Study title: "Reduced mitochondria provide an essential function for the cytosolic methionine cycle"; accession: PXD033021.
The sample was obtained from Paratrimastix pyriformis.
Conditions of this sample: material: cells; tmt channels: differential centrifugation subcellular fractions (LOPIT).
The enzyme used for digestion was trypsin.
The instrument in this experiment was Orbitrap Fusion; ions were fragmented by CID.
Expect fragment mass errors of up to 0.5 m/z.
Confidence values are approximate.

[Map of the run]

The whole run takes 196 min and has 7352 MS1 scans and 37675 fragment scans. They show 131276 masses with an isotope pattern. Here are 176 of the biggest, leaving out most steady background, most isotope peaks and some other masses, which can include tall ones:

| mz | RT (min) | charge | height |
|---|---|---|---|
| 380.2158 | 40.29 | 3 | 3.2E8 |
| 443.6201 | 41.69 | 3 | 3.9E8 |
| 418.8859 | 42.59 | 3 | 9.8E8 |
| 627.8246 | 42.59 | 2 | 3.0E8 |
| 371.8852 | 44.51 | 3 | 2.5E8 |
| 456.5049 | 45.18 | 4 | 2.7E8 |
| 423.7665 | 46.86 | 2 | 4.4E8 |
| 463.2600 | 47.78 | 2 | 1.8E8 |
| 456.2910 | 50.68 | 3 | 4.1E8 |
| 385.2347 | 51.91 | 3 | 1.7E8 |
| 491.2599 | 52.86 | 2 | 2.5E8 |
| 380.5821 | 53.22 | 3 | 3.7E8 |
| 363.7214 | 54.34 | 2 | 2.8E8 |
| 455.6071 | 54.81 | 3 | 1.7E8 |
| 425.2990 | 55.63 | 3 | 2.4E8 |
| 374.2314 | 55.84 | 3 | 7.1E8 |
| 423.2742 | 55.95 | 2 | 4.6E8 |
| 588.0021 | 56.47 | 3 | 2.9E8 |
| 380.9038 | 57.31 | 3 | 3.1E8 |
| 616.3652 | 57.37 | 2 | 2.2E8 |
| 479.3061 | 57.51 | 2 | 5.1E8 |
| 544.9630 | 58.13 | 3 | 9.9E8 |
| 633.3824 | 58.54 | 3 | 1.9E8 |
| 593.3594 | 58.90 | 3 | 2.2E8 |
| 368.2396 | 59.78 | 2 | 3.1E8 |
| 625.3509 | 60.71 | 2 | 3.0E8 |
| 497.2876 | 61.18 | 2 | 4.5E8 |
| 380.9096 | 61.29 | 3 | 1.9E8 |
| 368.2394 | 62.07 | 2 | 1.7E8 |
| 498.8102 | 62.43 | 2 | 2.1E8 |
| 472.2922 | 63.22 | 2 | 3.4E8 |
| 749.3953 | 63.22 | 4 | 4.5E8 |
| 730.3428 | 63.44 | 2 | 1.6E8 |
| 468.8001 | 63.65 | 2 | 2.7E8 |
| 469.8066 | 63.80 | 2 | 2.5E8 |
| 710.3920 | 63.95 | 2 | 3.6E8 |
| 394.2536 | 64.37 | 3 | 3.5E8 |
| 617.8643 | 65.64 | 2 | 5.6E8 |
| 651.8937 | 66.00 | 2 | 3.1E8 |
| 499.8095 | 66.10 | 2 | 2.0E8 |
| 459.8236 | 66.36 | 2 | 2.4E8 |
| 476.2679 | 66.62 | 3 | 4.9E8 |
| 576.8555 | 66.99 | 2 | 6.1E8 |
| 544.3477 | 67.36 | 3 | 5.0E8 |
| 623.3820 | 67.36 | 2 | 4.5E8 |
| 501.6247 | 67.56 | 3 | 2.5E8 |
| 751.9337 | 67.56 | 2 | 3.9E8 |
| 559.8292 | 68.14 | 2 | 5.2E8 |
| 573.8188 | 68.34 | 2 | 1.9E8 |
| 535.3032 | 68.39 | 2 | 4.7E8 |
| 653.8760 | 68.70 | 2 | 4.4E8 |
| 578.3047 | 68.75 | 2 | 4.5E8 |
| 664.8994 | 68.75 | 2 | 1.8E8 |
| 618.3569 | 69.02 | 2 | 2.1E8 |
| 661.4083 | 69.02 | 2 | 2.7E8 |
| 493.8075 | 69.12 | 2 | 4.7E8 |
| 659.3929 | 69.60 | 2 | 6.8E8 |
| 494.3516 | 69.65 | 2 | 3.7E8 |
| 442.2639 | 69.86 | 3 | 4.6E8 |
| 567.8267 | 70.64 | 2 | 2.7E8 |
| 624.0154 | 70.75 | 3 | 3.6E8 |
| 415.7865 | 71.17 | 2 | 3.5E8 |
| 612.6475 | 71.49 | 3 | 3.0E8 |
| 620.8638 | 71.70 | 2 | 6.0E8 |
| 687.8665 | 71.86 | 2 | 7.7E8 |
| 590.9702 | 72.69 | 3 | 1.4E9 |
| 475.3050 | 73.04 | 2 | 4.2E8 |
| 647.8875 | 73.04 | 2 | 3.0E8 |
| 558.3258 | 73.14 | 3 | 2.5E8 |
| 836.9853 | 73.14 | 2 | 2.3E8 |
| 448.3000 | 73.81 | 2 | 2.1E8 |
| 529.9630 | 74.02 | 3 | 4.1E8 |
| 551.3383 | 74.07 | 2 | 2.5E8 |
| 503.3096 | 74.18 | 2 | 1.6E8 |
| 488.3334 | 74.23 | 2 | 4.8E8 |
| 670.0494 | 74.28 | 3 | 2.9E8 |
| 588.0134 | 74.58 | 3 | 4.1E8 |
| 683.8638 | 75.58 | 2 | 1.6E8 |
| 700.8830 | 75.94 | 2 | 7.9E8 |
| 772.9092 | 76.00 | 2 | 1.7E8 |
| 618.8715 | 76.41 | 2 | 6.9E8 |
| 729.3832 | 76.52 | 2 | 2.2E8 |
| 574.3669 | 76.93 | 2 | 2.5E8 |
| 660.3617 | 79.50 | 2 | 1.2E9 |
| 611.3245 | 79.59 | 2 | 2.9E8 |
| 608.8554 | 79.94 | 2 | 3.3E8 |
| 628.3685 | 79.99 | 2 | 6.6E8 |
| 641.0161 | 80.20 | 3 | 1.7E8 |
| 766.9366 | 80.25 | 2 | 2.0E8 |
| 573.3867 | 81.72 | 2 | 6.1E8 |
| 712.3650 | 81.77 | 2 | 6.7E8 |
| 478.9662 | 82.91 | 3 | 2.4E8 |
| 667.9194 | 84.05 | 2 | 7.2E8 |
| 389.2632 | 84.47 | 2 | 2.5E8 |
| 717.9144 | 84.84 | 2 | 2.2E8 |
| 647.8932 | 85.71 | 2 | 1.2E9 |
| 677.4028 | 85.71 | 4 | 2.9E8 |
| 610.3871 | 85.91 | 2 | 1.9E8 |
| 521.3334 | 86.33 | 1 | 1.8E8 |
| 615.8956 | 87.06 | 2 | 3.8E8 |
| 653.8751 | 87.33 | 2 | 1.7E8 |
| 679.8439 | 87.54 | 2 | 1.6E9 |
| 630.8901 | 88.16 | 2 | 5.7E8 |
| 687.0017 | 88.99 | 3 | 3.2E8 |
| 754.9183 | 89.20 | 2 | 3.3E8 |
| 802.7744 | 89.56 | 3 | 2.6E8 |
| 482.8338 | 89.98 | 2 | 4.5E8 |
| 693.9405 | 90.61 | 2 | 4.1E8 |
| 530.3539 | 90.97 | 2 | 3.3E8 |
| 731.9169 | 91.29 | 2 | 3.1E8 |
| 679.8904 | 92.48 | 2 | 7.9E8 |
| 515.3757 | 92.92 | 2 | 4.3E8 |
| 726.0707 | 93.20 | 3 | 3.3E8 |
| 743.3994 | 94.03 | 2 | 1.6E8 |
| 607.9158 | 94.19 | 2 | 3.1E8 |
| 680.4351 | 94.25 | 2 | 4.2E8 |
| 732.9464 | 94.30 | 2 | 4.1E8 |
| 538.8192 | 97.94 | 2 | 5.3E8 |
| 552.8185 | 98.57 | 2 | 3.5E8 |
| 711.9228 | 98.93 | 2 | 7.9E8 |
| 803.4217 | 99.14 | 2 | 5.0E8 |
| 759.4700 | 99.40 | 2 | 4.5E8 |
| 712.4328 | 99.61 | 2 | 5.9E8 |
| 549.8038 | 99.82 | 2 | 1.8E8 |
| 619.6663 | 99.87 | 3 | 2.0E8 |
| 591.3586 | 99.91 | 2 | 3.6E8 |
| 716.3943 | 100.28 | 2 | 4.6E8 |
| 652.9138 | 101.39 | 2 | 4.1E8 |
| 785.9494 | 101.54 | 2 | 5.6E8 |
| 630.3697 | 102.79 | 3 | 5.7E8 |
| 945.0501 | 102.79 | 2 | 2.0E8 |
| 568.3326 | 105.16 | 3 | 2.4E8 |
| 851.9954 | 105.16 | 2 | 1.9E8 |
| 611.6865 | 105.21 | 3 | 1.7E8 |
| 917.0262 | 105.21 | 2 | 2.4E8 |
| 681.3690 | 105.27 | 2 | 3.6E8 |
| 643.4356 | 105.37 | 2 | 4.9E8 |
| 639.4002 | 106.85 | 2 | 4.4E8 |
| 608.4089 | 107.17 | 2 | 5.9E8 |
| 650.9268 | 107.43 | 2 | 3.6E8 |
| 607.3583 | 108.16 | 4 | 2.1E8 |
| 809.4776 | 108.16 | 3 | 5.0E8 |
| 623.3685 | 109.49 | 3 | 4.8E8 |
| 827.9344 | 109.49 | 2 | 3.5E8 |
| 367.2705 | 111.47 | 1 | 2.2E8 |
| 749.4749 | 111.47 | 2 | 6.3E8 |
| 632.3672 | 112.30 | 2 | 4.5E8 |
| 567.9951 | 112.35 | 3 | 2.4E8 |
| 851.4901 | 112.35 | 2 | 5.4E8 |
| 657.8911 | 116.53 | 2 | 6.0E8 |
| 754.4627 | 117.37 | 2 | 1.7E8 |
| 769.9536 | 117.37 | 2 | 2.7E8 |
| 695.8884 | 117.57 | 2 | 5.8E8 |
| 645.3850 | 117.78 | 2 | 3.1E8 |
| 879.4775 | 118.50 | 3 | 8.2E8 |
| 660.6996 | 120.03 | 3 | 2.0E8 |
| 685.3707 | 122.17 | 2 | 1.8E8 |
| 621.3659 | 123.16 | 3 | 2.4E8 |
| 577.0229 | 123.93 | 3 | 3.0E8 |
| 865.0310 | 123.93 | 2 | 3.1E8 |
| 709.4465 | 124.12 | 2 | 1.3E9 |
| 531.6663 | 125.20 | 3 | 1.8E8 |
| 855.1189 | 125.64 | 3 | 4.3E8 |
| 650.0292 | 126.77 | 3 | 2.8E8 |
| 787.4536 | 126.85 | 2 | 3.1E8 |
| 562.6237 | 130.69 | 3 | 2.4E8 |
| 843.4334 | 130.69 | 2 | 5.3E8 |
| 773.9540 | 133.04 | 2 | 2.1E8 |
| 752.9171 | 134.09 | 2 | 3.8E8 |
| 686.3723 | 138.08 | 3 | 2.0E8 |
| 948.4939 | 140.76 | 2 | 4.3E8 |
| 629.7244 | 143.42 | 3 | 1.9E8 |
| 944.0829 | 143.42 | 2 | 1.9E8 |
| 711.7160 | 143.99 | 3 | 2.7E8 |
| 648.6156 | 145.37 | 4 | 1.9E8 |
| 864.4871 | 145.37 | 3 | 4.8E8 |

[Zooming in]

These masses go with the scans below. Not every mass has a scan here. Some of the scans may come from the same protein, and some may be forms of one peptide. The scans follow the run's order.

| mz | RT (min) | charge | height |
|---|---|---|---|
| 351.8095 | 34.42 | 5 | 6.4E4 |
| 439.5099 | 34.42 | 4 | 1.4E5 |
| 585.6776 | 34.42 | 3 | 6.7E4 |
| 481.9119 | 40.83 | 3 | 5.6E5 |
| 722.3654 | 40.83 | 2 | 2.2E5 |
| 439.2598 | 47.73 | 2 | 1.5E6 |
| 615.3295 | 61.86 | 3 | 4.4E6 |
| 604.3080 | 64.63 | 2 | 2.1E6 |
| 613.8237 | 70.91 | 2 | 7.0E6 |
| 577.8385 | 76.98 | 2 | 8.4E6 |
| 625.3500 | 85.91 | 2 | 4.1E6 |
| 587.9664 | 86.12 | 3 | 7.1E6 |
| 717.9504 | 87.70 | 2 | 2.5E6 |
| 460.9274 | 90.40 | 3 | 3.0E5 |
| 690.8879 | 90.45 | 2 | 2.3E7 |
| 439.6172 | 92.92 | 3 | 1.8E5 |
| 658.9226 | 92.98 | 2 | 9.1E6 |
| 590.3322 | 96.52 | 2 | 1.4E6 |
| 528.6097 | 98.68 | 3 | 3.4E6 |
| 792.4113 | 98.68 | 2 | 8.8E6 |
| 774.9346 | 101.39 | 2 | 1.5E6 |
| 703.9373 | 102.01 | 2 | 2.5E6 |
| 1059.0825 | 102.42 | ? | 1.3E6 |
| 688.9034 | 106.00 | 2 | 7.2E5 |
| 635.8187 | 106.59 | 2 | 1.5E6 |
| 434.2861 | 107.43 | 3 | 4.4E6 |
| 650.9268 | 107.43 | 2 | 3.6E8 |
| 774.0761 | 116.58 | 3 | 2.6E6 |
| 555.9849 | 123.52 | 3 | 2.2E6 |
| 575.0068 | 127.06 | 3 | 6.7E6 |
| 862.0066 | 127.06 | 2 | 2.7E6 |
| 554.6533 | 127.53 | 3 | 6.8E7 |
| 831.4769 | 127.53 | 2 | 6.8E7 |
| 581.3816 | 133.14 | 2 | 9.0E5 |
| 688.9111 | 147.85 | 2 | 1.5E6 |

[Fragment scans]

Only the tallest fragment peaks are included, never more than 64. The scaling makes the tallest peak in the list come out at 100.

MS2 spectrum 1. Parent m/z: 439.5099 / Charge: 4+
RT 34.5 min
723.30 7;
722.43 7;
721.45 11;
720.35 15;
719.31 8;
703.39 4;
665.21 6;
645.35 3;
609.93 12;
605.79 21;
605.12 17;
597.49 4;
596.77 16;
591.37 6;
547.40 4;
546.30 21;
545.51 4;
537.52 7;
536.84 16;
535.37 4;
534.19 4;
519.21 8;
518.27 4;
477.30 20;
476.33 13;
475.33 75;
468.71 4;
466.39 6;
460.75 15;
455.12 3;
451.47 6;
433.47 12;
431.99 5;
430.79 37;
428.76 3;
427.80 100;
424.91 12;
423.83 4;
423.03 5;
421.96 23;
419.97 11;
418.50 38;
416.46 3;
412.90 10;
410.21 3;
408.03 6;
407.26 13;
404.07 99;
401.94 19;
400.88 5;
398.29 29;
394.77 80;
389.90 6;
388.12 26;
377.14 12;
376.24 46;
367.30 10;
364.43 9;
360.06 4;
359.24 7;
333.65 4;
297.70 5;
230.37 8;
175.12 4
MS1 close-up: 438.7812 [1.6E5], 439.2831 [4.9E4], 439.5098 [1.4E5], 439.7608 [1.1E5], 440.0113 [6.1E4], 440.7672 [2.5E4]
Peptide call: (tmt)-HVAGAHVGNHAVK(tmt)
Posterior probability: 0.99
From: Cathepsin B5 cysteine protease (PAPYR_2296, A0ABQ8UQ22)
Peaks accounted for: [(364.43, "y8^3"), (367.30, "b1"), (376.24, "y1"), (377.14, "y1+i"), (388.12, "y9^3"), (401.94, "b6^2"), (404.07, "b10^3"), (427.80, "y6^2 or b11^3"), (430.79, "y11^3"), (460.75, "b12^3"), (466.39, "b2"), (475.33, "y2"), (476.33, "y2+i"), (477.30, "y7^2"), (536.84, "b9^2"), (546.30, "y3"), (547.40, "y3+i"), (605.79, "b10^2"), (609.93, "y10^2"), (645.35, "y11^2")]

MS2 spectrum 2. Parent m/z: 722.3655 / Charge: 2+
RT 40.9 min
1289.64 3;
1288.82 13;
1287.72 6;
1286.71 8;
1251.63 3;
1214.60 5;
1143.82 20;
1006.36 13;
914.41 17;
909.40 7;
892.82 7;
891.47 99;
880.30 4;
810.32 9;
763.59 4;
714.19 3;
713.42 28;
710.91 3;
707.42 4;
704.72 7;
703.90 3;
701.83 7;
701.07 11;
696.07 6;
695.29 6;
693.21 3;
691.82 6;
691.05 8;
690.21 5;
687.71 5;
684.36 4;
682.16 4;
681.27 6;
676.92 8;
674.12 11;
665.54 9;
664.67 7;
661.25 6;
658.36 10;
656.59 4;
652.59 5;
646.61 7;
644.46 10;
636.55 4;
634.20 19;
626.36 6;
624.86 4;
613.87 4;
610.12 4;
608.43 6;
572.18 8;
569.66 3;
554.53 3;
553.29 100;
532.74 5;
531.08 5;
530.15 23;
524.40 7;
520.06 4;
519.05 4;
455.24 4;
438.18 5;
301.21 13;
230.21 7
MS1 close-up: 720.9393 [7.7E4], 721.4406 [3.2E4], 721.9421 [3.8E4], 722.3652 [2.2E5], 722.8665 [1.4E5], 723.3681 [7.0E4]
Peptide call: (tmt)-AHDGAEVC(cam)SIR
Posterior probability: 0.99
From: Cleavage stimulation factor 50 kDa subunit (PAPYR_5772, A0ABQ8UK13)
Peaks accounted for: [(301.21, "b1"), (438.18, "b2"), (553.29, "b3"), (634.20, "y5"), (681.27, "b5"), (713.42, "p-H2O^2"), (810.32, "b6"), (891.47, "y8"), (909.40, "b7"), (1006.36, "y9"), (1251.63, "b10-H2O")]

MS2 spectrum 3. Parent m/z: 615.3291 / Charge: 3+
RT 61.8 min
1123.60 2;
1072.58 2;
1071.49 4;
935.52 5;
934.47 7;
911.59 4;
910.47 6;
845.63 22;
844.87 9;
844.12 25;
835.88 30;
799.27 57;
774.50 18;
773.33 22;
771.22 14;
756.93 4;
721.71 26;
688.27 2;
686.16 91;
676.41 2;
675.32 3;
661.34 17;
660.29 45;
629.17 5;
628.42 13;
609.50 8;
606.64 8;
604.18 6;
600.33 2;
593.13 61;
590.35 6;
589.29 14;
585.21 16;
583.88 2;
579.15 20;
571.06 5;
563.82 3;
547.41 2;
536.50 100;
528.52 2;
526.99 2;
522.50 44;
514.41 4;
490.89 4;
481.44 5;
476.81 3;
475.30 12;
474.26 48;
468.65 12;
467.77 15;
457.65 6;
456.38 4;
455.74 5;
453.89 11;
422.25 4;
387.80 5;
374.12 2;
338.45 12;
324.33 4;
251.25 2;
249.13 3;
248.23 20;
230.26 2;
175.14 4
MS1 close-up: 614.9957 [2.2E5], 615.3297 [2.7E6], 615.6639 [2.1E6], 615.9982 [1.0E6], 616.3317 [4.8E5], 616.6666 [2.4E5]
Peptide call: no confident match

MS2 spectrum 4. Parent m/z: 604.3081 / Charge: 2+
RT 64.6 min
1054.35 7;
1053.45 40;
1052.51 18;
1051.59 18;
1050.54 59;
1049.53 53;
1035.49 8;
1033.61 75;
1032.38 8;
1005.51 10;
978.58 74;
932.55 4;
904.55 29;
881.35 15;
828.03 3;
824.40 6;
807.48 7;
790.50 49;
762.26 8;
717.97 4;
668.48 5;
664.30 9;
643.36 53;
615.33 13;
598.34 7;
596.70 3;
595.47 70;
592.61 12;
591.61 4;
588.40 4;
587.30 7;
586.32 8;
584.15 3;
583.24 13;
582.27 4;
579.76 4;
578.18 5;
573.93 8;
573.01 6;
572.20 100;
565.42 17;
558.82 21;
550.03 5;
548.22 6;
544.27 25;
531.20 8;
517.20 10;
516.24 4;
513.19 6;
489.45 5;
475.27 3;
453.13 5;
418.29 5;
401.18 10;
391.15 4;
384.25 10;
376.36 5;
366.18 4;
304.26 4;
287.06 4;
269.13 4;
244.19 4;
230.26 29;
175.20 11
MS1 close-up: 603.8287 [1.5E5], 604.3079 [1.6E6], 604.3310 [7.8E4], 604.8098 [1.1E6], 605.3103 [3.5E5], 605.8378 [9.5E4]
Peptide call: (tmt)-PGC(cam)VFNER
Posterior probability: 0.99
From: Cathepsin B5 cysteine protease (PAPYR_2296, A0ABQ8UQ22)
Peaks accounted for: [(175.20, "y1"), (304.26, "y2"), (366.18, "b2-H2O"), (384.25, "b2"), (401.18, "y3-NH3"), (418.29, "y3"), (516.24, "a3"), (544.27, "b3"), (548.22, "y4-NH3"), (565.42, "y4"), (595.47, "p-H2O^2"), (615.33, "a4"), (643.36, "b4"), (664.30, "y5"), (790.50, "b5"), (807.48, "y6-NH3"), (824.40, "y6"), (881.35, "y7"), (904.55, "b6"), (1005.51, "a7"), (1033.61, "b7")]

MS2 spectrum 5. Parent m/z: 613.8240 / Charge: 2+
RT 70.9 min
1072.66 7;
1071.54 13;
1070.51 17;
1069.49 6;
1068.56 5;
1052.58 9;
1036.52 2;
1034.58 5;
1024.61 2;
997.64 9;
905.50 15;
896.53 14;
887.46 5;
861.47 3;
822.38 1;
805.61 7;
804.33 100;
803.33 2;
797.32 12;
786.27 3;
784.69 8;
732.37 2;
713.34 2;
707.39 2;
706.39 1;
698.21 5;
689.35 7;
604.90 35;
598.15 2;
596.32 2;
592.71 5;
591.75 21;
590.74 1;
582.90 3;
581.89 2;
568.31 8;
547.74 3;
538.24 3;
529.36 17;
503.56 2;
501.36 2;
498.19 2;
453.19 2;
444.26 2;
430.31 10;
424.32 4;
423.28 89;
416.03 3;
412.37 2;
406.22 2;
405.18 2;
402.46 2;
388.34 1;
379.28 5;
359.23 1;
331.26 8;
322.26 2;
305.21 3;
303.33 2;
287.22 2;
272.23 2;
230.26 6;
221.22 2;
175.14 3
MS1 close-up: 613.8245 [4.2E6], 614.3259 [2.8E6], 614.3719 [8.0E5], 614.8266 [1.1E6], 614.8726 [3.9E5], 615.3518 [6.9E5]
Peptide call: (tmt)-TVVC(cam)DTFR
Posterior probability: 0.99
From: Glia maturation factor beta (PAPYR_7412, A0ABQ8UG72)
Peaks accounted for: [(175.14, "y1"), (303.33, "a1"), (305.21, "y2-NH3"), (322.26, "y2"), (331.26, "b1"), (402.46, "a2"), (406.22, "y3-NH3"), (423.28, "y3"), (424.32, "y3+i"), (430.31, "b2"), (501.36, "a3"), (529.36, "b3"), (538.24, "y4"), (604.90, "p-H2O^2"), (689.35, "b4"), (797.32, "y6"), (804.33, "b5"), (887.46, "b6-H2O"), (896.53, "y7"), (905.50, "b6"), (1024.61, "a7"), (1034.58, "b7-H2O"), (1052.58, "b7")]

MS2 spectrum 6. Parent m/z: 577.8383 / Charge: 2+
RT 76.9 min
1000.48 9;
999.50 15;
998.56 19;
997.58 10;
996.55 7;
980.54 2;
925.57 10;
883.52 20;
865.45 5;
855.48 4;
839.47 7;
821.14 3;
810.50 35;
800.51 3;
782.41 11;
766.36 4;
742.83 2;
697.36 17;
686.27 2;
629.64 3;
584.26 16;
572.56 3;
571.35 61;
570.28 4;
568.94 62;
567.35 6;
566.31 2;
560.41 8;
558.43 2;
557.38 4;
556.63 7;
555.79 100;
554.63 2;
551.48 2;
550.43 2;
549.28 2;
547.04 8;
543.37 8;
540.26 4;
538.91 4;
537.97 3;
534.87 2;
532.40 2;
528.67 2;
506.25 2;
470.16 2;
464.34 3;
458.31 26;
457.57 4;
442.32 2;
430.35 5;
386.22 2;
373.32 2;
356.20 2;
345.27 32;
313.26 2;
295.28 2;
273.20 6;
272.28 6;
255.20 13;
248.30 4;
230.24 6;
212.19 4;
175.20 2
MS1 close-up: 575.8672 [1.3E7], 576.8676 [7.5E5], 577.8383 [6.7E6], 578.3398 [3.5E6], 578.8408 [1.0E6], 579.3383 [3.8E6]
Peptide call: (tmt)-DLLPNTPR
Posterior probability: 0.99
From: Glia maturation factor beta (PAPYR_7412, A0ABQ8UG72)
Peaks accounted for: [(175.20, "y1"), (255.20, "y2-NH3"), (272.28, "y2"), (345.27, "b1"), (356.20, "y3-NH3"), (373.32, "y3"), (430.35, "a2"), (458.31, "b2"), (470.16, "y4-NH3"), (543.37, "a3"), (566.31, "y5-H2O"), (567.35, "y5-NH3"), (568.94, "p-H2O^2"), (571.35, "b3"), (584.26, "y5"), (697.36, "y6"), (782.41, "b5"), (810.50, "y7"), (855.48, "a6"), (865.45, "b6-H2O"), (883.52, "b6"), (980.54, "b7")]

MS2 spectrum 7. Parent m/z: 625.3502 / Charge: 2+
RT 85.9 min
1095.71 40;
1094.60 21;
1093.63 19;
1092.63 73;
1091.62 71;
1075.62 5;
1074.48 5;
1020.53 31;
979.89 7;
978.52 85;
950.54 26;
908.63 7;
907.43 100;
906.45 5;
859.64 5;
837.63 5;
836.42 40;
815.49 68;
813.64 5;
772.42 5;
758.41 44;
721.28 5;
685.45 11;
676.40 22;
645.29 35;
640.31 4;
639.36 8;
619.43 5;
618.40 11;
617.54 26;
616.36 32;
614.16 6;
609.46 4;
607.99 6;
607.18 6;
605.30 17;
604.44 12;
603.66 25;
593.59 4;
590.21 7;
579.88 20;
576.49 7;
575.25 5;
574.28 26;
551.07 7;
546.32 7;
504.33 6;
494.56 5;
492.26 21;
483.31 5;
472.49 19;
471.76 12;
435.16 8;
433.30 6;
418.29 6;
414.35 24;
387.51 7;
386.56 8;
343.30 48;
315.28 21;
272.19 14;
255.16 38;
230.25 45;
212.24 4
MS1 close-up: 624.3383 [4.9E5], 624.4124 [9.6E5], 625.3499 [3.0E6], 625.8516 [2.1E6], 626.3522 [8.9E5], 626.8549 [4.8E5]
Peptide call: (tmt)-LAC(cam)AIGYPR
Posterior probability: 0.99
From: Cathepsin B5 cysteine protease (PAPYR_2296, A0ABQ8UQ22)
Peaks accounted for: [(255.16, "y2-NH3"), (272.19, "y2"), (315.28, "a1"), (343.30, "b1"), (414.35, "b2"), (418.29, "y3-NH3"), (435.16, "y3"), (492.26, "y4"), (546.32, "a3"), (574.28, "b3"), (575.25, "b3+i"), (605.30, "y5"), (616.36, "p-H2O^2"), (645.29, "b4"), (676.40, "y6"), (758.41, "b5"), (815.49, "b6"), (836.42, "y7"), (907.43, "y8"), (908.63, "y8+i"), (950.54, "a7"), (978.52, "b7"), (1075.62, "b8")]

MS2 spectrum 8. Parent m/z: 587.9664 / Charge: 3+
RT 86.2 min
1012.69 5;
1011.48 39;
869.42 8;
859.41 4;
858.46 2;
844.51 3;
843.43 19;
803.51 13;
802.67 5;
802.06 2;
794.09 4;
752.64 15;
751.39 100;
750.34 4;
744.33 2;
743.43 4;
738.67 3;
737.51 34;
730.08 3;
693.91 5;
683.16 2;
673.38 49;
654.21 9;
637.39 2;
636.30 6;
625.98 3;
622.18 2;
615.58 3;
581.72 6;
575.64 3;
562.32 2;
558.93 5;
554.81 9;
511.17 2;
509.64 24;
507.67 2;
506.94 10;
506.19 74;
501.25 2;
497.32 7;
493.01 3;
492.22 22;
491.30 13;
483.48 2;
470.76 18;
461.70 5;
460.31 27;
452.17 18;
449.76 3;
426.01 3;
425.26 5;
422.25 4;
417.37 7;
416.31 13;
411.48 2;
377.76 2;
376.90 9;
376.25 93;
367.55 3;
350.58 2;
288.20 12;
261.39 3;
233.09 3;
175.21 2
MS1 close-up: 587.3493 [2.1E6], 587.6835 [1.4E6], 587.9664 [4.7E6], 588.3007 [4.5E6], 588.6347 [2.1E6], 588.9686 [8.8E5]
Peptide call: LHIFDGC(cam)PAPYDK(tmt)
Posterior probability: 0.99
From: 60S ribosomal protein L13a (PAPYR_5686, A0ABQ8UI61)
Peaks accounted for: [(233.09, "b2-H2O"), (376.25, "y1"), (422.25, "b7^2"), (460.31, "y6^2"), (470.76, "b8^2"), (491.30, "y2"), (506.19, "b9^2"), (554.81, "b10^2"), (654.21, "y3"), (693.91, "b12^2"), (751.39, "y4"), (843.43, "b7"), (844.51, "b7+i"), (1011.48, "b9")]

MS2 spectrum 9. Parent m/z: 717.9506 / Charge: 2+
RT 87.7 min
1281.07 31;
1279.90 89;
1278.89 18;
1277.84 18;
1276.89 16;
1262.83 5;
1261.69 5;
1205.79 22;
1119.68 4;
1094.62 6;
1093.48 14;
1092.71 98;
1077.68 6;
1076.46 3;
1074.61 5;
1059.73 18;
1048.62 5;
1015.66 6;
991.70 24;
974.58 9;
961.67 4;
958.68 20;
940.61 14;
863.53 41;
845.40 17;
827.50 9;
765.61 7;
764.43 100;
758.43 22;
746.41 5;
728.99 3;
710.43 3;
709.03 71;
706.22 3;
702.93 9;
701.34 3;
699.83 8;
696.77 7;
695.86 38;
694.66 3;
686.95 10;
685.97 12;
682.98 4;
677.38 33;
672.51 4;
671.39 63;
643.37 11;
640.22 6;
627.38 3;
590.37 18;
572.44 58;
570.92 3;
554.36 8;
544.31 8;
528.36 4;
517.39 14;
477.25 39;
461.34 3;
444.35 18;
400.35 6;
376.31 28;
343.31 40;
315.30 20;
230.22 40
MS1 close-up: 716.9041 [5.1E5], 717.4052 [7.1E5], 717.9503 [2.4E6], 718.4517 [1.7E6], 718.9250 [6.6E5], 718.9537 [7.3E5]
Peptide call: (tmt)-ITQVSSLTK(tmt)
Posterior probability: 0.99
From: DNA helicase (PAPYR_892, A0ABQ8UX00)
Peaks accounted for: [(315.30, "a1"), (343.31, "b1"), (376.31, "y1"), (444.35, "b2"), (477.25, "y2"), (544.31, "a3"), (554.36, "b3-H2O"), (572.44, "b3"), (590.37, "y3"), (643.37, "a4"), (671.39, "b4"), (672.51, "b4+i"), (677.38, "y4"), (709.03, "p-H2O^2"), (746.41, "y5-H2O"), (758.43, "b5"), (764.43, "y5"), (765.61, "y5+i"), (827.50, "b6-H2O"), (845.40, "b6"), (863.53, "y6"), (940.61, "b7-H2O"), (958.68, "b7"), (974.58, "y7-NH3"), (991.70, "y7"), (1059.73, "b8"), (1074.61, "y8-H2O"), (1092.71, "y8")]

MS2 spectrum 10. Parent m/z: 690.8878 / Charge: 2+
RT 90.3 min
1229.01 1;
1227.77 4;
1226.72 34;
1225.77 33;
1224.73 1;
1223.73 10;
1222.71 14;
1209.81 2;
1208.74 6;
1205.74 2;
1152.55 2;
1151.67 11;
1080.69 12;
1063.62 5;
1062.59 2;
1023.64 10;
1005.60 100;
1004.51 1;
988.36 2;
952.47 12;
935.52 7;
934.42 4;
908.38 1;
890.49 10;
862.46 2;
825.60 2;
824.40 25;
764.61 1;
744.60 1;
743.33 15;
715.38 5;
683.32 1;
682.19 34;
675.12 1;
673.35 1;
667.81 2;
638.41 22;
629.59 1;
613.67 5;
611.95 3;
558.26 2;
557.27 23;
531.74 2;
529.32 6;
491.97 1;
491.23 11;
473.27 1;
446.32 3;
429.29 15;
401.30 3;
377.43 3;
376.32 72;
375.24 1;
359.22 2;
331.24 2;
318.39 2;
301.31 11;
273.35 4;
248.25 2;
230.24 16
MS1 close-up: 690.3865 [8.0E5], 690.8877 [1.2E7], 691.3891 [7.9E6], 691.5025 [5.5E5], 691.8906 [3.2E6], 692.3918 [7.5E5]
Peptide call: (tmt)-AQQWFDK(tmt)
Posterior probability: 0.95
From: 60S ribosomal protein L13a (PAPYR_5686, A0ABQ8UI61)
Peaks accounted for: [(273.35, "a1"), (301.31, "b1"), (359.22, "y1-NH3"), (376.32, "y1"), (377.43, "y1+i"), (401.30, "a2"), (429.29, "b2"), (491.23, "y2"), (529.32, "a3"), (557.27, "b3"), (558.26, "b3+i"), (638.41, "y3"), (682.19, "p-H2O^2"), (715.38, "a4"), (743.33, "b4"), (824.40, "y4"), (862.46, "a5"), (890.49, "b5"), (934.42, "y5-H2O"), (935.52, "y5-NH3"), (952.47, "y5"), (1005.60, "b6"), (1062.59, "y6-H2O"), (1063.62, "y6-NH3"), (1080.69, "y6")]

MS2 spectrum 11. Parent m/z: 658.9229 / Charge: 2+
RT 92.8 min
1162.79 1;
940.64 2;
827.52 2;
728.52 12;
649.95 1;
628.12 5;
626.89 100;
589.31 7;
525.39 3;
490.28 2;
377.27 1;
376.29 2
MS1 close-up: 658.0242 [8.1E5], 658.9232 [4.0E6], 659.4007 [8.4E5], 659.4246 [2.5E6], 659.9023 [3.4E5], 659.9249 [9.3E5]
Peptide call: (tmt)-M(ox)IVPAALK(tmt)
Posterior probability: 0.99
From: 60S ribosomal protein L13a (PAPYR_5686, A0ABQ8UI61)
Peaks accounted for: [(376.29, "y1"), (490.28, "b2"), (589.31, "b3"), (728.52, "y5"), (827.52, "y6"), (940.64, "y7")]

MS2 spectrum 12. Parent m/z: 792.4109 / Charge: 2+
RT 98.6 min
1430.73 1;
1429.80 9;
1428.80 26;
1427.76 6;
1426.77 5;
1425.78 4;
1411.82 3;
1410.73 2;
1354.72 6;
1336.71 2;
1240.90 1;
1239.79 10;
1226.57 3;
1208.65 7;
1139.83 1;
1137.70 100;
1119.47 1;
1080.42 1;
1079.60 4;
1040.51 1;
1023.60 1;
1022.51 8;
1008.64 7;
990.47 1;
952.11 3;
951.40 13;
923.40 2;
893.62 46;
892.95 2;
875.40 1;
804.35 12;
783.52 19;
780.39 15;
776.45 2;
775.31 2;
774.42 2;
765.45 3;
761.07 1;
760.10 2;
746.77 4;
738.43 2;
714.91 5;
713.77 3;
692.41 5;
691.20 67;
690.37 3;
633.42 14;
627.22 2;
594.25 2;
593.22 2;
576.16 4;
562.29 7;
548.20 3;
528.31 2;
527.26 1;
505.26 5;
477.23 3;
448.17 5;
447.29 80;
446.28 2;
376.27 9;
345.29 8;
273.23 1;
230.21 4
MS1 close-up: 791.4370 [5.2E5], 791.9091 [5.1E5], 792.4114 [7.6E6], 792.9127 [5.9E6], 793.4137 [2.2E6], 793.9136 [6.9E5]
Peptide call: (tmt)-DC(cam)ADLFADAK(tmt)
Posterior probability: 0.99
From: DNA helicase (PAPYR_892, A0ABQ8UX00)
Peaks accounted for: [(345.29, "b1"), (376.27, "y1"), (447.29, "y2"), (448.17, "y2+i"), (477.23, "a2"), (505.26, "b2"), (548.20, "a3"), (562.29, "y3"), (576.16, "b3"), (633.42, "y4"), (691.20, "b4"), (776.45, "a5"), (780.39, "y5"), (783.52, "p-H2O^2"), (804.35, "b5"), (893.62, "y6"), (951.40, "b6"), (1008.64, "y7"), (1022.51, "b7"), (1023.60, "b7+i"), (1079.60, "y8"), (1080.42, "y8+i"), (1137.70, "b8"), (1208.65, "b9"), (1239.79, "y9"), (1240.90, "y9+i")]

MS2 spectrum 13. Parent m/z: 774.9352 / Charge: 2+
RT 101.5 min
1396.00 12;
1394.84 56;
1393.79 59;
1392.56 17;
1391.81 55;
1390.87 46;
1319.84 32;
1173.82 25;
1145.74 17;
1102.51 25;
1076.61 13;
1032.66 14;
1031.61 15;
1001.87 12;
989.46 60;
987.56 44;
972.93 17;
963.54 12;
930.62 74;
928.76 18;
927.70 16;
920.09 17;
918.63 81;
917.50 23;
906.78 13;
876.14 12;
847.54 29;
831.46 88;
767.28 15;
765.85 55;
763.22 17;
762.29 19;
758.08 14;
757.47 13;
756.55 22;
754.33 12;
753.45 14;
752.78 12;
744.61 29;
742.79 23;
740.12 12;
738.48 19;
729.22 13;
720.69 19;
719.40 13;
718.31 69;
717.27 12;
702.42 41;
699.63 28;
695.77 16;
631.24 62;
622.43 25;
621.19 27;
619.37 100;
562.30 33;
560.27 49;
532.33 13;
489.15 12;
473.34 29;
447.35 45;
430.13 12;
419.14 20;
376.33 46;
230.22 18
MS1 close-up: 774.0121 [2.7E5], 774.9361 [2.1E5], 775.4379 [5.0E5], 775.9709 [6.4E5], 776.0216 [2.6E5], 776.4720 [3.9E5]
Peptide call: (tmt)-GC(cam)LAAEVGWK(tmt)
Posterior probability: 0.99
From: 60S ribosomal protein L13a (PAPYR_5686, A0ABQ8UI61)
Peaks accounted for: [(376.33, "y1"), (419.14, "a2"), (447.35, "b2"), (532.33, "a3"), (560.27, "b3"), (562.30, "y2"), (619.37, "y3"), (631.24, "b4"), (702.42, "b5"), (718.31, "y4"), (719.40, "y4+i"), (765.85, "p-H2O^2"), (831.46, "b6"), (847.54, "y5"), (918.63, "y6"), (930.62, "b7"), (987.56, "b8"), (989.46, "y7"), (1102.51, "y8"), (1173.82, "b9")]

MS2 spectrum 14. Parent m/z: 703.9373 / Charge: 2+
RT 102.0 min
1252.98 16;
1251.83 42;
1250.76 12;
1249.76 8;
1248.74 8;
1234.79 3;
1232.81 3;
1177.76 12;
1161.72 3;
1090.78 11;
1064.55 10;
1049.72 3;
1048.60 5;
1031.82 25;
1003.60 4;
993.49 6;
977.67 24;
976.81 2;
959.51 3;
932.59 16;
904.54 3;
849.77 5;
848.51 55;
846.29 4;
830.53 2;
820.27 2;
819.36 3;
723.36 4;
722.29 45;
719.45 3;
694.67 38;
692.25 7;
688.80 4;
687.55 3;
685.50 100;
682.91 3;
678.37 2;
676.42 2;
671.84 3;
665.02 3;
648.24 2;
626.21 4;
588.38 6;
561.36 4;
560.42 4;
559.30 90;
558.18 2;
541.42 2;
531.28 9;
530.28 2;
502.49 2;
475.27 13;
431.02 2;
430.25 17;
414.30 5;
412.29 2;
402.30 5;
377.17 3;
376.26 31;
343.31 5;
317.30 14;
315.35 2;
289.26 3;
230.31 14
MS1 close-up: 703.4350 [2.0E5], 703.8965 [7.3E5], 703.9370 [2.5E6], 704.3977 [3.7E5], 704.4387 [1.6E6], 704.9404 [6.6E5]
Peptide call: (tmt)-SLEYPLVK(tmt)
Posterior probability: 0.99
From: Cleavage stimulation factor 50 kDa subunit (PAPYR_5772, A0ABQ8UK13)
Peaks accounted for: [(289.26, "a1"), (317.30, "b1"), (343.31, "y4^2"), (376.26, "y1"), (377.17, "y1+i"), (402.30, "a2"), (412.29, "b2-H2O"), (430.25, "b2"), (475.27, "y2"), (531.28, "a3"), (541.42, "b3-H2O"), (559.30, "b3"), (560.42, "b3+i"), (588.38, "y3"), (685.50, "y4"), (694.67, "p-H2O^2"), (722.29, "b4"), (723.36, "b4+i"), (819.36, "b5"), (820.27, "b5+i"), (830.53, "y5-H2O"), (848.51, "y5"), (904.54, "a6"), (932.59, "b6"), (959.51, "y6-H2O"), (977.67, "y6"), (1003.60, "a7"), (1031.82, "b7"), (1090.78, "y7")]

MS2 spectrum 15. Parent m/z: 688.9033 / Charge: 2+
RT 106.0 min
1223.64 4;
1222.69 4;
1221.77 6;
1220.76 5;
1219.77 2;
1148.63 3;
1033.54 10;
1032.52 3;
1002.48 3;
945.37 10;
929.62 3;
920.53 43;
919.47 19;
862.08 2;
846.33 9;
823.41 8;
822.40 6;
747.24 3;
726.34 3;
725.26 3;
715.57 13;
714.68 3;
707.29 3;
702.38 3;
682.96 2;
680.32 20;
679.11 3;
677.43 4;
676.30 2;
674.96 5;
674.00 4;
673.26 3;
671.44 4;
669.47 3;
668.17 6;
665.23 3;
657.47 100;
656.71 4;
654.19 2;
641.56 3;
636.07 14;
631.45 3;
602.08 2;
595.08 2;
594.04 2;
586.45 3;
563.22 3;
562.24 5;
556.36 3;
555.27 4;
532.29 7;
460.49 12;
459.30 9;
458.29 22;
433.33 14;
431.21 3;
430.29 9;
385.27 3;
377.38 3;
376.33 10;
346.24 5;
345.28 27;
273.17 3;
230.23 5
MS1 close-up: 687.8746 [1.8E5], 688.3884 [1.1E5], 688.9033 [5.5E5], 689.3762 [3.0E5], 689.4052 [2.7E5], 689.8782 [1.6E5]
Peptide call: (tmt)-DLPPYWK(tmt)
Posterior probability: 0.99
From: tRNAHis guanylyltransferase (PAPYR_2326, A0ABQ8UR26)
Peaks accounted for: [(345.28, "b1"), (376.33, "y1"), (377.38, "y1+i"), (430.29, "a2"), (458.29, "b2"), (459.30, "b2+i"), (460.49, "y5^2"), (555.27, "b3"), (562.24, "y2"), (725.26, "y3"), (822.40, "y4"), (919.47, "y5"), (1032.52, "y6")]

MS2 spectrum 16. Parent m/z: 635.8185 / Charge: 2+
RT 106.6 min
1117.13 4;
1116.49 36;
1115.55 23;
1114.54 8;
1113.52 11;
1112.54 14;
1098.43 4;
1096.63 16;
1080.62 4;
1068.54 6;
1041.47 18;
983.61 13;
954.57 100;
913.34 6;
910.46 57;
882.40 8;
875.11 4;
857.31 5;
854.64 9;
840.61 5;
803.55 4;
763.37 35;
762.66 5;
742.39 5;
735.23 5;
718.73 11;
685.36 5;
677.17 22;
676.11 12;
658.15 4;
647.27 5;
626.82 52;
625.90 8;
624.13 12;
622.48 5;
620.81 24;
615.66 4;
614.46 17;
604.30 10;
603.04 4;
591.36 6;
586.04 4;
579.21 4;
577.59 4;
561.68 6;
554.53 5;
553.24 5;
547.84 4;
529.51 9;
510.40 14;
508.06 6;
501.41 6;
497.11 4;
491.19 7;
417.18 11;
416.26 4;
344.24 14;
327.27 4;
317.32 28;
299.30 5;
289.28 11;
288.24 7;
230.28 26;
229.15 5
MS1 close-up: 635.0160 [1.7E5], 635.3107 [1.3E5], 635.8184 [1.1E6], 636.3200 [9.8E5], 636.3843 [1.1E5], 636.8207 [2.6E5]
Peptide call: (tmt)-SPSMMFWR
Posterior probability: 0.99
From: 60S ribosomal protein L13a (PAPYR_5686, A0ABQ8UI61)
Peaks accounted for: [(289.28, "a1"), (317.32, "b1"), (344.24, "y2-NH3"), (501.41, "b3"), (614.46, "b4-H2O"), (615.66, "b4-H2O+i"), (626.82, "p-H2O^2"), (763.37, "b5"), (910.46, "b6"), (954.57, "y7"), (1096.63, "b7")]

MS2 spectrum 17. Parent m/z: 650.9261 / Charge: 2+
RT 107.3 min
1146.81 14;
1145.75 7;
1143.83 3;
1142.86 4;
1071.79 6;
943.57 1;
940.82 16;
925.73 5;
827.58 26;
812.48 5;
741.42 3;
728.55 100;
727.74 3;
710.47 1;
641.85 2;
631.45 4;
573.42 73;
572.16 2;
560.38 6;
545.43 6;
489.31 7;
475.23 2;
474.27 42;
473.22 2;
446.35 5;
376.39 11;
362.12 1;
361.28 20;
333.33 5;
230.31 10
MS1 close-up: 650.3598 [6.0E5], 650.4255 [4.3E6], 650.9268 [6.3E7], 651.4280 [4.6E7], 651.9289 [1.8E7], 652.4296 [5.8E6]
Relative to scan 11, this peptide measures about 15.99 Da lighter. The peaks in common include scan 11's y1, y5, y6 and y7. Shifted by that mass: that scan's b2 to 474.27, b3 to 573.42.
Peptide call: (tmt)-MIVPAALK(tmt)
Posterior probability: 0.99
From: 60S ribosomal protein L13a (PAPYR_5686, A0ABQ8UI61)
Peaks accounted for: [(333.33, "a1"), (361.28, "b1"), (362.12, "b1+i"), (376.39, "y1"), (446.35, "a2"), (474.27, "b2"), (475.23, "b2+i"), (489.31, "y2"), (545.43, "a3"), (560.38, "y3"), (573.42, "b3"), (631.45, "y4"), (641.85, "p-H2O^2"), (710.47, "y5-H2O"), (728.55, "y5"), (741.42, "b5"), (812.48, "b6"), (827.58, "y6"), (925.73, "b7"), (940.82, "y7")]

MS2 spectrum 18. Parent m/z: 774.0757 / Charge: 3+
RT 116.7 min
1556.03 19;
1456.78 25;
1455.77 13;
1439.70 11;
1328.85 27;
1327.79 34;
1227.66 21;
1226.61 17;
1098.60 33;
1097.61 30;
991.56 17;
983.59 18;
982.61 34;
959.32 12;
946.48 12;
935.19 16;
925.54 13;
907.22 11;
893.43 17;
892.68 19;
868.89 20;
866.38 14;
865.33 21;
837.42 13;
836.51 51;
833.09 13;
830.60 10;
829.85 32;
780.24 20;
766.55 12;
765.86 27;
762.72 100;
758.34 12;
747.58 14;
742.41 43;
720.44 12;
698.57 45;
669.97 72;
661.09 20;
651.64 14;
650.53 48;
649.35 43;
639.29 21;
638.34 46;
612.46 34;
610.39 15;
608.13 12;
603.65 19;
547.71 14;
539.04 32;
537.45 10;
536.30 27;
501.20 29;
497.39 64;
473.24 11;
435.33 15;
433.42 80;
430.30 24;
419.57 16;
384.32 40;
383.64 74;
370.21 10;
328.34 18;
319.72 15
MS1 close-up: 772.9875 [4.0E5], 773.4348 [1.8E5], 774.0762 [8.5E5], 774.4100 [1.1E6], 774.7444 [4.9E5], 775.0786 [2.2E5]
Peptide call: (tmt)-AEAHQVQTEDGYILTLFR
Posterior probability: 0.99
From: Carboxylic ester hydrolase (PAPYR_3443, A0ABQ8UQT9)
Peaks accounted for: [(319.72, "b4^2"), (383.64, "b5^2"), (430.30, "b2"), (433.42, "b6^2"), (435.33, "y3"), (473.24, "a3"), (497.39, "b7^2"), (501.20, "b3"), (536.30, "y4"), (537.45, "y4+i"), (547.71, "b8^2"), (610.39, "a4"), (612.46, "b9^2"), (638.34, "b4"), (639.29, "b4+i"), (649.35, "y5"), (669.97, "b10^2"), (698.57, "b11^2"), (766.55, "b5"), (780.24, "b12^2"), (833.09, "y14-H2O^2"), (836.51, "b13^2"), (893.43, "b14^2"), (925.54, "y7"), (946.48, "y16^2"), (982.61, "y8"), (983.59, "y8+i"), (1097.61, "y9"), (1226.61, "y10"), (1327.79, "y11"), (1328.85, "y11+i"), (1455.77, "y12")]

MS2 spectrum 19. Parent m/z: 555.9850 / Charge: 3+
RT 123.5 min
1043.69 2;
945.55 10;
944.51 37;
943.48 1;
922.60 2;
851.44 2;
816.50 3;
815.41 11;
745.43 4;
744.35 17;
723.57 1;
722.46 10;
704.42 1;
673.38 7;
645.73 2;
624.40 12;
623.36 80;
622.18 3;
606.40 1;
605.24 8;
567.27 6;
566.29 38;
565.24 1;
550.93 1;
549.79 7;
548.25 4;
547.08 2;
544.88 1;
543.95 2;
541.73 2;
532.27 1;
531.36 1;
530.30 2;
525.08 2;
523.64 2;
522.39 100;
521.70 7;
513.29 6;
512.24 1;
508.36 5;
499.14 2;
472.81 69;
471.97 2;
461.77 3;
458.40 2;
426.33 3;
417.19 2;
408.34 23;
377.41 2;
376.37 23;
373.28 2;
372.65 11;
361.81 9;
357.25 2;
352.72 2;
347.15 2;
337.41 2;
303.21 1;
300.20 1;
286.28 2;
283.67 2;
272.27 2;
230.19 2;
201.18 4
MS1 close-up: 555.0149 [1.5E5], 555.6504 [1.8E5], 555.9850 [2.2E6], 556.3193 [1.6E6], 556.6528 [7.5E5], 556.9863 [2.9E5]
Peptide call: (tmt)-LGC(cam)LAAEVGW(kyn)K(tmt)
Posterior probability: 0.90
From: 60S ribosomal protein L13a (PAPYR_5686, A0ABQ8UI61)
Peaks accounted for: [(361.81, "y4^2"), (372.65, "b5^2"), (376.37, "y1"), (377.41, "y1+i"), (408.34, "b6^2"), (417.19, "y5-H2O^2"), (426.33, "y5^2"), (461.77, "y6^2"), (472.81, "b7^2"), (513.29, "b8-H2O^2"), (522.39, "b8^2"), (548.25, "y2-H2O"), (566.29, "y2"), (567.27, "y2+i"), (623.36, "y3"), (624.40, "y3+i"), (645.73, "b10^2"), (673.38, "b4"), (722.46, "y4"), (723.57, "y4+i"), (744.35, "b5"), (745.43, "b5+i"), (815.41, "b6"), (816.50, "b6+i"), (851.44, "y5"), (944.51, "b7"), (945.55, "b7+i")]

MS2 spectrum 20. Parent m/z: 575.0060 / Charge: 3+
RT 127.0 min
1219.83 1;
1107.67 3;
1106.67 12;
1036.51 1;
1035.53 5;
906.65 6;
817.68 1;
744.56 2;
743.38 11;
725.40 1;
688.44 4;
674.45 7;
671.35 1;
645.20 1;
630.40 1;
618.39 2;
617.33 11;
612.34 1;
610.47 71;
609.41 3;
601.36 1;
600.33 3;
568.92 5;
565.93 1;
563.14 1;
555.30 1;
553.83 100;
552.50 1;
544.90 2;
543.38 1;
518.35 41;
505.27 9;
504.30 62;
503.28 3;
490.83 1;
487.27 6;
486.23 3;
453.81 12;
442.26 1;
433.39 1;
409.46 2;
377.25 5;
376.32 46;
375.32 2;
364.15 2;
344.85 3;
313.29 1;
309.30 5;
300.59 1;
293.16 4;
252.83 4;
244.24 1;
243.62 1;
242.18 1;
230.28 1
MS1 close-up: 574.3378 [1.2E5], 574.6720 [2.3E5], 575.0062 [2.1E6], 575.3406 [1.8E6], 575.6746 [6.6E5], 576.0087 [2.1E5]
Peptide call: (tmt)-LEASLYEALQK(tmt)
Posterior probability: 0.99
From: DNA helicase (PAPYR_892, A0ABQ8UX00)
Peaks accounted for: [(252.83, "y2^2"), (309.30, "y3^2"), (344.85, "y4^2"), (376.32, "y1"), (377.25, "y1+i"), (409.46, "y5^2"), (453.81, "b6^2"), (486.23, "y2-H2O"), (487.27, "y2-NH3"), (504.30, "y2"), (505.27, "y2+i"), (518.35, "b7^2"), (544.90, "b8-H2O^2"), (553.83, "b8^2"), (600.33, "y3-NH3"), (601.36, "y3-NH3+i"), (610.47, "b9^2"), (617.33, "y3"), (618.39, "y3+i"), (674.45, "b10^2"), (688.44, "y4"), (743.38, "b5"), (744.56, "b5+i"), (906.65, "b6"), (1035.53, "b7"), (1036.51, "b7+i"), (1106.67, "b8"), (1107.67, "b8+i")]

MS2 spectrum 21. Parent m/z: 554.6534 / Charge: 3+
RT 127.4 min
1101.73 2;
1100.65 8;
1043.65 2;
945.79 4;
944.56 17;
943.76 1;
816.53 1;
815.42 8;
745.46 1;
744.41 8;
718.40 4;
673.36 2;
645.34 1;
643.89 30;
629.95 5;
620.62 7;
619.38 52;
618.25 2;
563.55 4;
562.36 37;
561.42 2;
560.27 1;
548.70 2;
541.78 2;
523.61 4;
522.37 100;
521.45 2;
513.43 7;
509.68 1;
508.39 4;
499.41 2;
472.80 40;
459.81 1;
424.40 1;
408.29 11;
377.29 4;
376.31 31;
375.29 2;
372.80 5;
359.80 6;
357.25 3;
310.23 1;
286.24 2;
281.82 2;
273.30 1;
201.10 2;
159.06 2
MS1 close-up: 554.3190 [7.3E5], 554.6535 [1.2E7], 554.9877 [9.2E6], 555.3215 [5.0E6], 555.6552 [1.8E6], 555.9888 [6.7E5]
Relative to scan 19, this peptide measures about 3.99 Da lighter. The peaks in common include scan 19's b5, b5^2, b6, b6^2, b7, b7^2, b8^2 and y1. Moved by the same mass, divided by the ion's charge: that scan's b10^2 to 643.89, y2 to 562.36, y3 to 619.38, y4 to 718.40, y4^2 to 359.80.
Peptide call: (tmt)-LGC(cam)LAAEVGWK(tmt)
Posterior probability: 0.99
From: 60S ribosomal protein L13a (PAPYR_5686, A0ABQ8UI61)
Peaks accounted for: [(159.06, "imm. W"), (281.82, "y2^2"), (359.80, "y4^2"), (372.80, "b5^2"), (376.31, "y1"), (377.29, "y1+i"), (408.29, "b6^2"), (472.80, "b7^2"), (513.43, "b8-H2O^2"), (522.37, "b8^2"), (548.70, "p-H2O^3"), (560.27, "b3"), (562.36, "y2"), (563.55, "y2+i"), (619.38, "y3"), (643.89, "b10^2"), (673.36, "b4"), (718.40, "y4"), (744.41, "b5"), (745.46, "b5+i"), (815.42, "b6"), (816.53, "b6+i"), (944.56, "b7"), (1043.65, "b8"), (1100.65, "b9"), (1101.73, "b9+i")]

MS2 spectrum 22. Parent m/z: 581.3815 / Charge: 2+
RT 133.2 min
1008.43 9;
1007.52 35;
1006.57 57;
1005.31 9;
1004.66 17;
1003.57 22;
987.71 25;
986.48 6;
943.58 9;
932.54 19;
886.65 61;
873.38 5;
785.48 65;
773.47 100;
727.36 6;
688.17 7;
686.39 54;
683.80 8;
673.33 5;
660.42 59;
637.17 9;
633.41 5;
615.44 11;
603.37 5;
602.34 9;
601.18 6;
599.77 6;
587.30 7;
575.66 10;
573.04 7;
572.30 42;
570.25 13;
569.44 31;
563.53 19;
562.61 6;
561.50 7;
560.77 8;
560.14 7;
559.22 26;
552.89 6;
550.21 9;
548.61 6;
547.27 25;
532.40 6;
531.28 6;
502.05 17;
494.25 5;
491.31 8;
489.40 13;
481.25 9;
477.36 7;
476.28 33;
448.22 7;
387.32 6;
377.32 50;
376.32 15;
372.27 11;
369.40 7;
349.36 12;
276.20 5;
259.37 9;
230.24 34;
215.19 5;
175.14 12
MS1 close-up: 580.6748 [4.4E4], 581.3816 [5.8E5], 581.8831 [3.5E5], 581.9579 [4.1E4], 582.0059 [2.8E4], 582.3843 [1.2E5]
Peptide call: (tmt)-FVALLLTR
Posterior probability: 0.99
From: Coatomer subunit beta (PAPYR_10406, A0ABQ8U621)
Peaks accounted for: [(175.14, "y1"), (276.20, "y2"), (349.36, "a1"), (372.27, "y3-NH3"), (377.32, "b1"), (448.22, "a2"), (476.28, "b2"), (477.36, "b2+i"), (547.27, "b3"), (572.30, "p-H2O^2"), (615.44, "y5"), (660.42, "b4"), (686.39, "y6"), (773.47, "b5"), (785.48, "y7"), (886.65, "b6"), (987.71, "b7")]

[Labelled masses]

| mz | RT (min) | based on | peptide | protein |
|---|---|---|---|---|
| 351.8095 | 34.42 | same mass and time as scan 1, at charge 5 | (tmt)-HVAGAHVGNHAVK(tmt) | Cathepsin B5 cysteine protease (A0ABQ8UQ22) |
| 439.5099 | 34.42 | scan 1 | (tmt)-HVAGAHVGNHAVK(tmt) | Cathepsin B5 cysteine protease (A0ABQ8UQ22) |
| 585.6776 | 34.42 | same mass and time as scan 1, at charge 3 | (tmt)-HVAGAHVGNHAVK(tmt) | Cathepsin B5 cysteine protease (A0ABQ8UQ22) |
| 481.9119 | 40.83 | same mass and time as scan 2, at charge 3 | (tmt)-AHDGAEVC(cam)SIR | Cleavage stimulation factor 50 kDa subunit (A0ABQ8UK13) |
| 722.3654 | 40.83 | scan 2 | (tmt)-AHDGAEVC(cam)SIR | Cleavage stimulation factor 50 kDa subunit (A0ABQ8UK13) |
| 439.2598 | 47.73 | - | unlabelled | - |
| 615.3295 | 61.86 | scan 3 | unlabelled | - |
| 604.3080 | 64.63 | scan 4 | (tmt)-PGC(cam)VFNER | Cathepsin B5 cysteine protease (A0ABQ8UQ22) |
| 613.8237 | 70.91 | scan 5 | (tmt)-TVVC(cam)DTFR | Glia maturation factor beta (A0ABQ8UG72) |
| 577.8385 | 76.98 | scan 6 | (tmt)-DLLPNTPR | Glia maturation factor beta (A0ABQ8UG72) |
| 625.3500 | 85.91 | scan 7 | (tmt)-LAC(cam)AIGYPR | Cathepsin B5 cysteine protease (A0ABQ8UQ22) |
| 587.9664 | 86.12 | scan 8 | LHIFDGC(cam)PAPYDK(tmt) | 60S ribosomal protein L13a (A0ABQ8UI61) |
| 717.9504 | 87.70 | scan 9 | (tmt)-ITQVSSLTK(tmt) | DNA helicase (A0ABQ8UX00) |
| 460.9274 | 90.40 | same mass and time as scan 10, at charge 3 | (tmt)-AQQWFDK(tmt) | 60S ribosomal protein L13a (A0ABQ8UI61) |
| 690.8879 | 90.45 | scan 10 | (tmt)-AQQWFDK(tmt) | 60S ribosomal protein L13a (A0ABQ8UI61) |
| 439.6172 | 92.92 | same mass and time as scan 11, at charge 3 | (tmt)-M(ox)IVPAALK(tmt) | 60S ribosomal protein L13a (A0ABQ8UI61) |
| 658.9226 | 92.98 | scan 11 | (tmt)-M(ox)IVPAALK(tmt) | 60S ribosomal protein L13a (A0ABQ8UI61) |
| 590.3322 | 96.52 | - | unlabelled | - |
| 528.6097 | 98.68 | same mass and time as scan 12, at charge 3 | (tmt)-DC(cam)ADLFADAK(tmt) | DNA helicase (A0ABQ8UX00) |
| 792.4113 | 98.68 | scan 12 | (tmt)-DC(cam)ADLFADAK(tmt) | DNA helicase (A0ABQ8UX00) |
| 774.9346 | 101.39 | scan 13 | (tmt)-GC(cam)LAAEVGWK(tmt) | 60S ribosomal protein L13a (A0ABQ8UI61) |
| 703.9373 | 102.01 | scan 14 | (tmt)-SLEYPLVK(tmt) | Cleavage stimulation factor 50 kDa subunit (A0ABQ8UK13) |
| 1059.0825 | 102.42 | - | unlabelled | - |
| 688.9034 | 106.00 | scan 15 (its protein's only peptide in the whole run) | (tmt)-DLPPYWK(tmt) | tRNAHis guanylyltransferase (A0ABQ8UR26) (rests on one peptide) |
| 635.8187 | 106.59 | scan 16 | (tmt)-SPSMMFWR | 60S ribosomal protein L13a (A0ABQ8UI61) |
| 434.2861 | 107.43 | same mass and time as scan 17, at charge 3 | (tmt)-MIVPAALK(tmt) | 60S ribosomal protein L13a (A0ABQ8UI61) |
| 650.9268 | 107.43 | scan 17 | (tmt)-MIVPAALK(tmt) | 60S ribosomal protein L13a (A0ABQ8UI61) |
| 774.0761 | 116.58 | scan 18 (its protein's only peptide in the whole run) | (tmt)-AEAHQVQTEDGYILTLFR | Carboxylic ester hydrolase (A0ABQ8UQT9) (rests on one peptide) |
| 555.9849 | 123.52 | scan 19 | (tmt)-LGC(cam)LAAEVGW(kyn)K(tmt) | 60S ribosomal protein L13a (A0ABQ8UI61) |
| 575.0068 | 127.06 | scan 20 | (tmt)-LEASLYEALQK(tmt) | DNA helicase (A0ABQ8UX00) |
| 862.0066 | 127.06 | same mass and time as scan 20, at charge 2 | (tmt)-LEASLYEALQK(tmt) | DNA helicase (A0ABQ8UX00) |
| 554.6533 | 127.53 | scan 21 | (tmt)-LGC(cam)LAAEVGWK(tmt) | 60S ribosomal protein L13a (A0ABQ8UI61) |
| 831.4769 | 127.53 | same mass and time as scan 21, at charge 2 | (tmt)-LGC(cam)LAAEVGWK(tmt) | 60S ribosomal protein L13a (A0ABQ8UI61) |
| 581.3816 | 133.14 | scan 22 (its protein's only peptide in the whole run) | (tmt)-FVALLLTR | Coatomer subunit beta (A0ABQ8U621) (rests on one peptide) |
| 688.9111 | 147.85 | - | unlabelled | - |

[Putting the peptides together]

- Scans 1, 4 and 7: 3 peptides of Cathepsin B5 cysteine protease (PAPYR_2296, A0ABQ8UQ22). These scans cover residues 210-222, 267-274 and 454-462 of its 574 residues.
- Scans 2 and 14: 2 peptides of Cleavage stimulation factor 50 kDa subunit (PAPYR_5772, A0ABQ8UK13). These scans cover residues 90-97 and 301-311 of its 514 residues.
- Scans 5 and 6: 2 peptides of Glia maturation factor beta (PAPYR_7412, A0ABQ8UG72). These scans cover residues 59-66 and 108-115 of its 140 residues.
- Scans 8, 10, 11, 13, 16, 17, 19 and 21: 6 peptides of 60S ribosomal protein L13a (PAPYR_5686, A0ABQ8UI61). These scans cover residues 91-98, 118-130, 134-141, 154-164 and 180-186 of its 187 residues.
- Scans 9, 12 and 20: 3 peptides of DNA helicase (PAPYR_892, A0ABQ8UX00). These scans cover residues 1244-1252, 1427-1437 and 1704-1713 of its 1728 residues.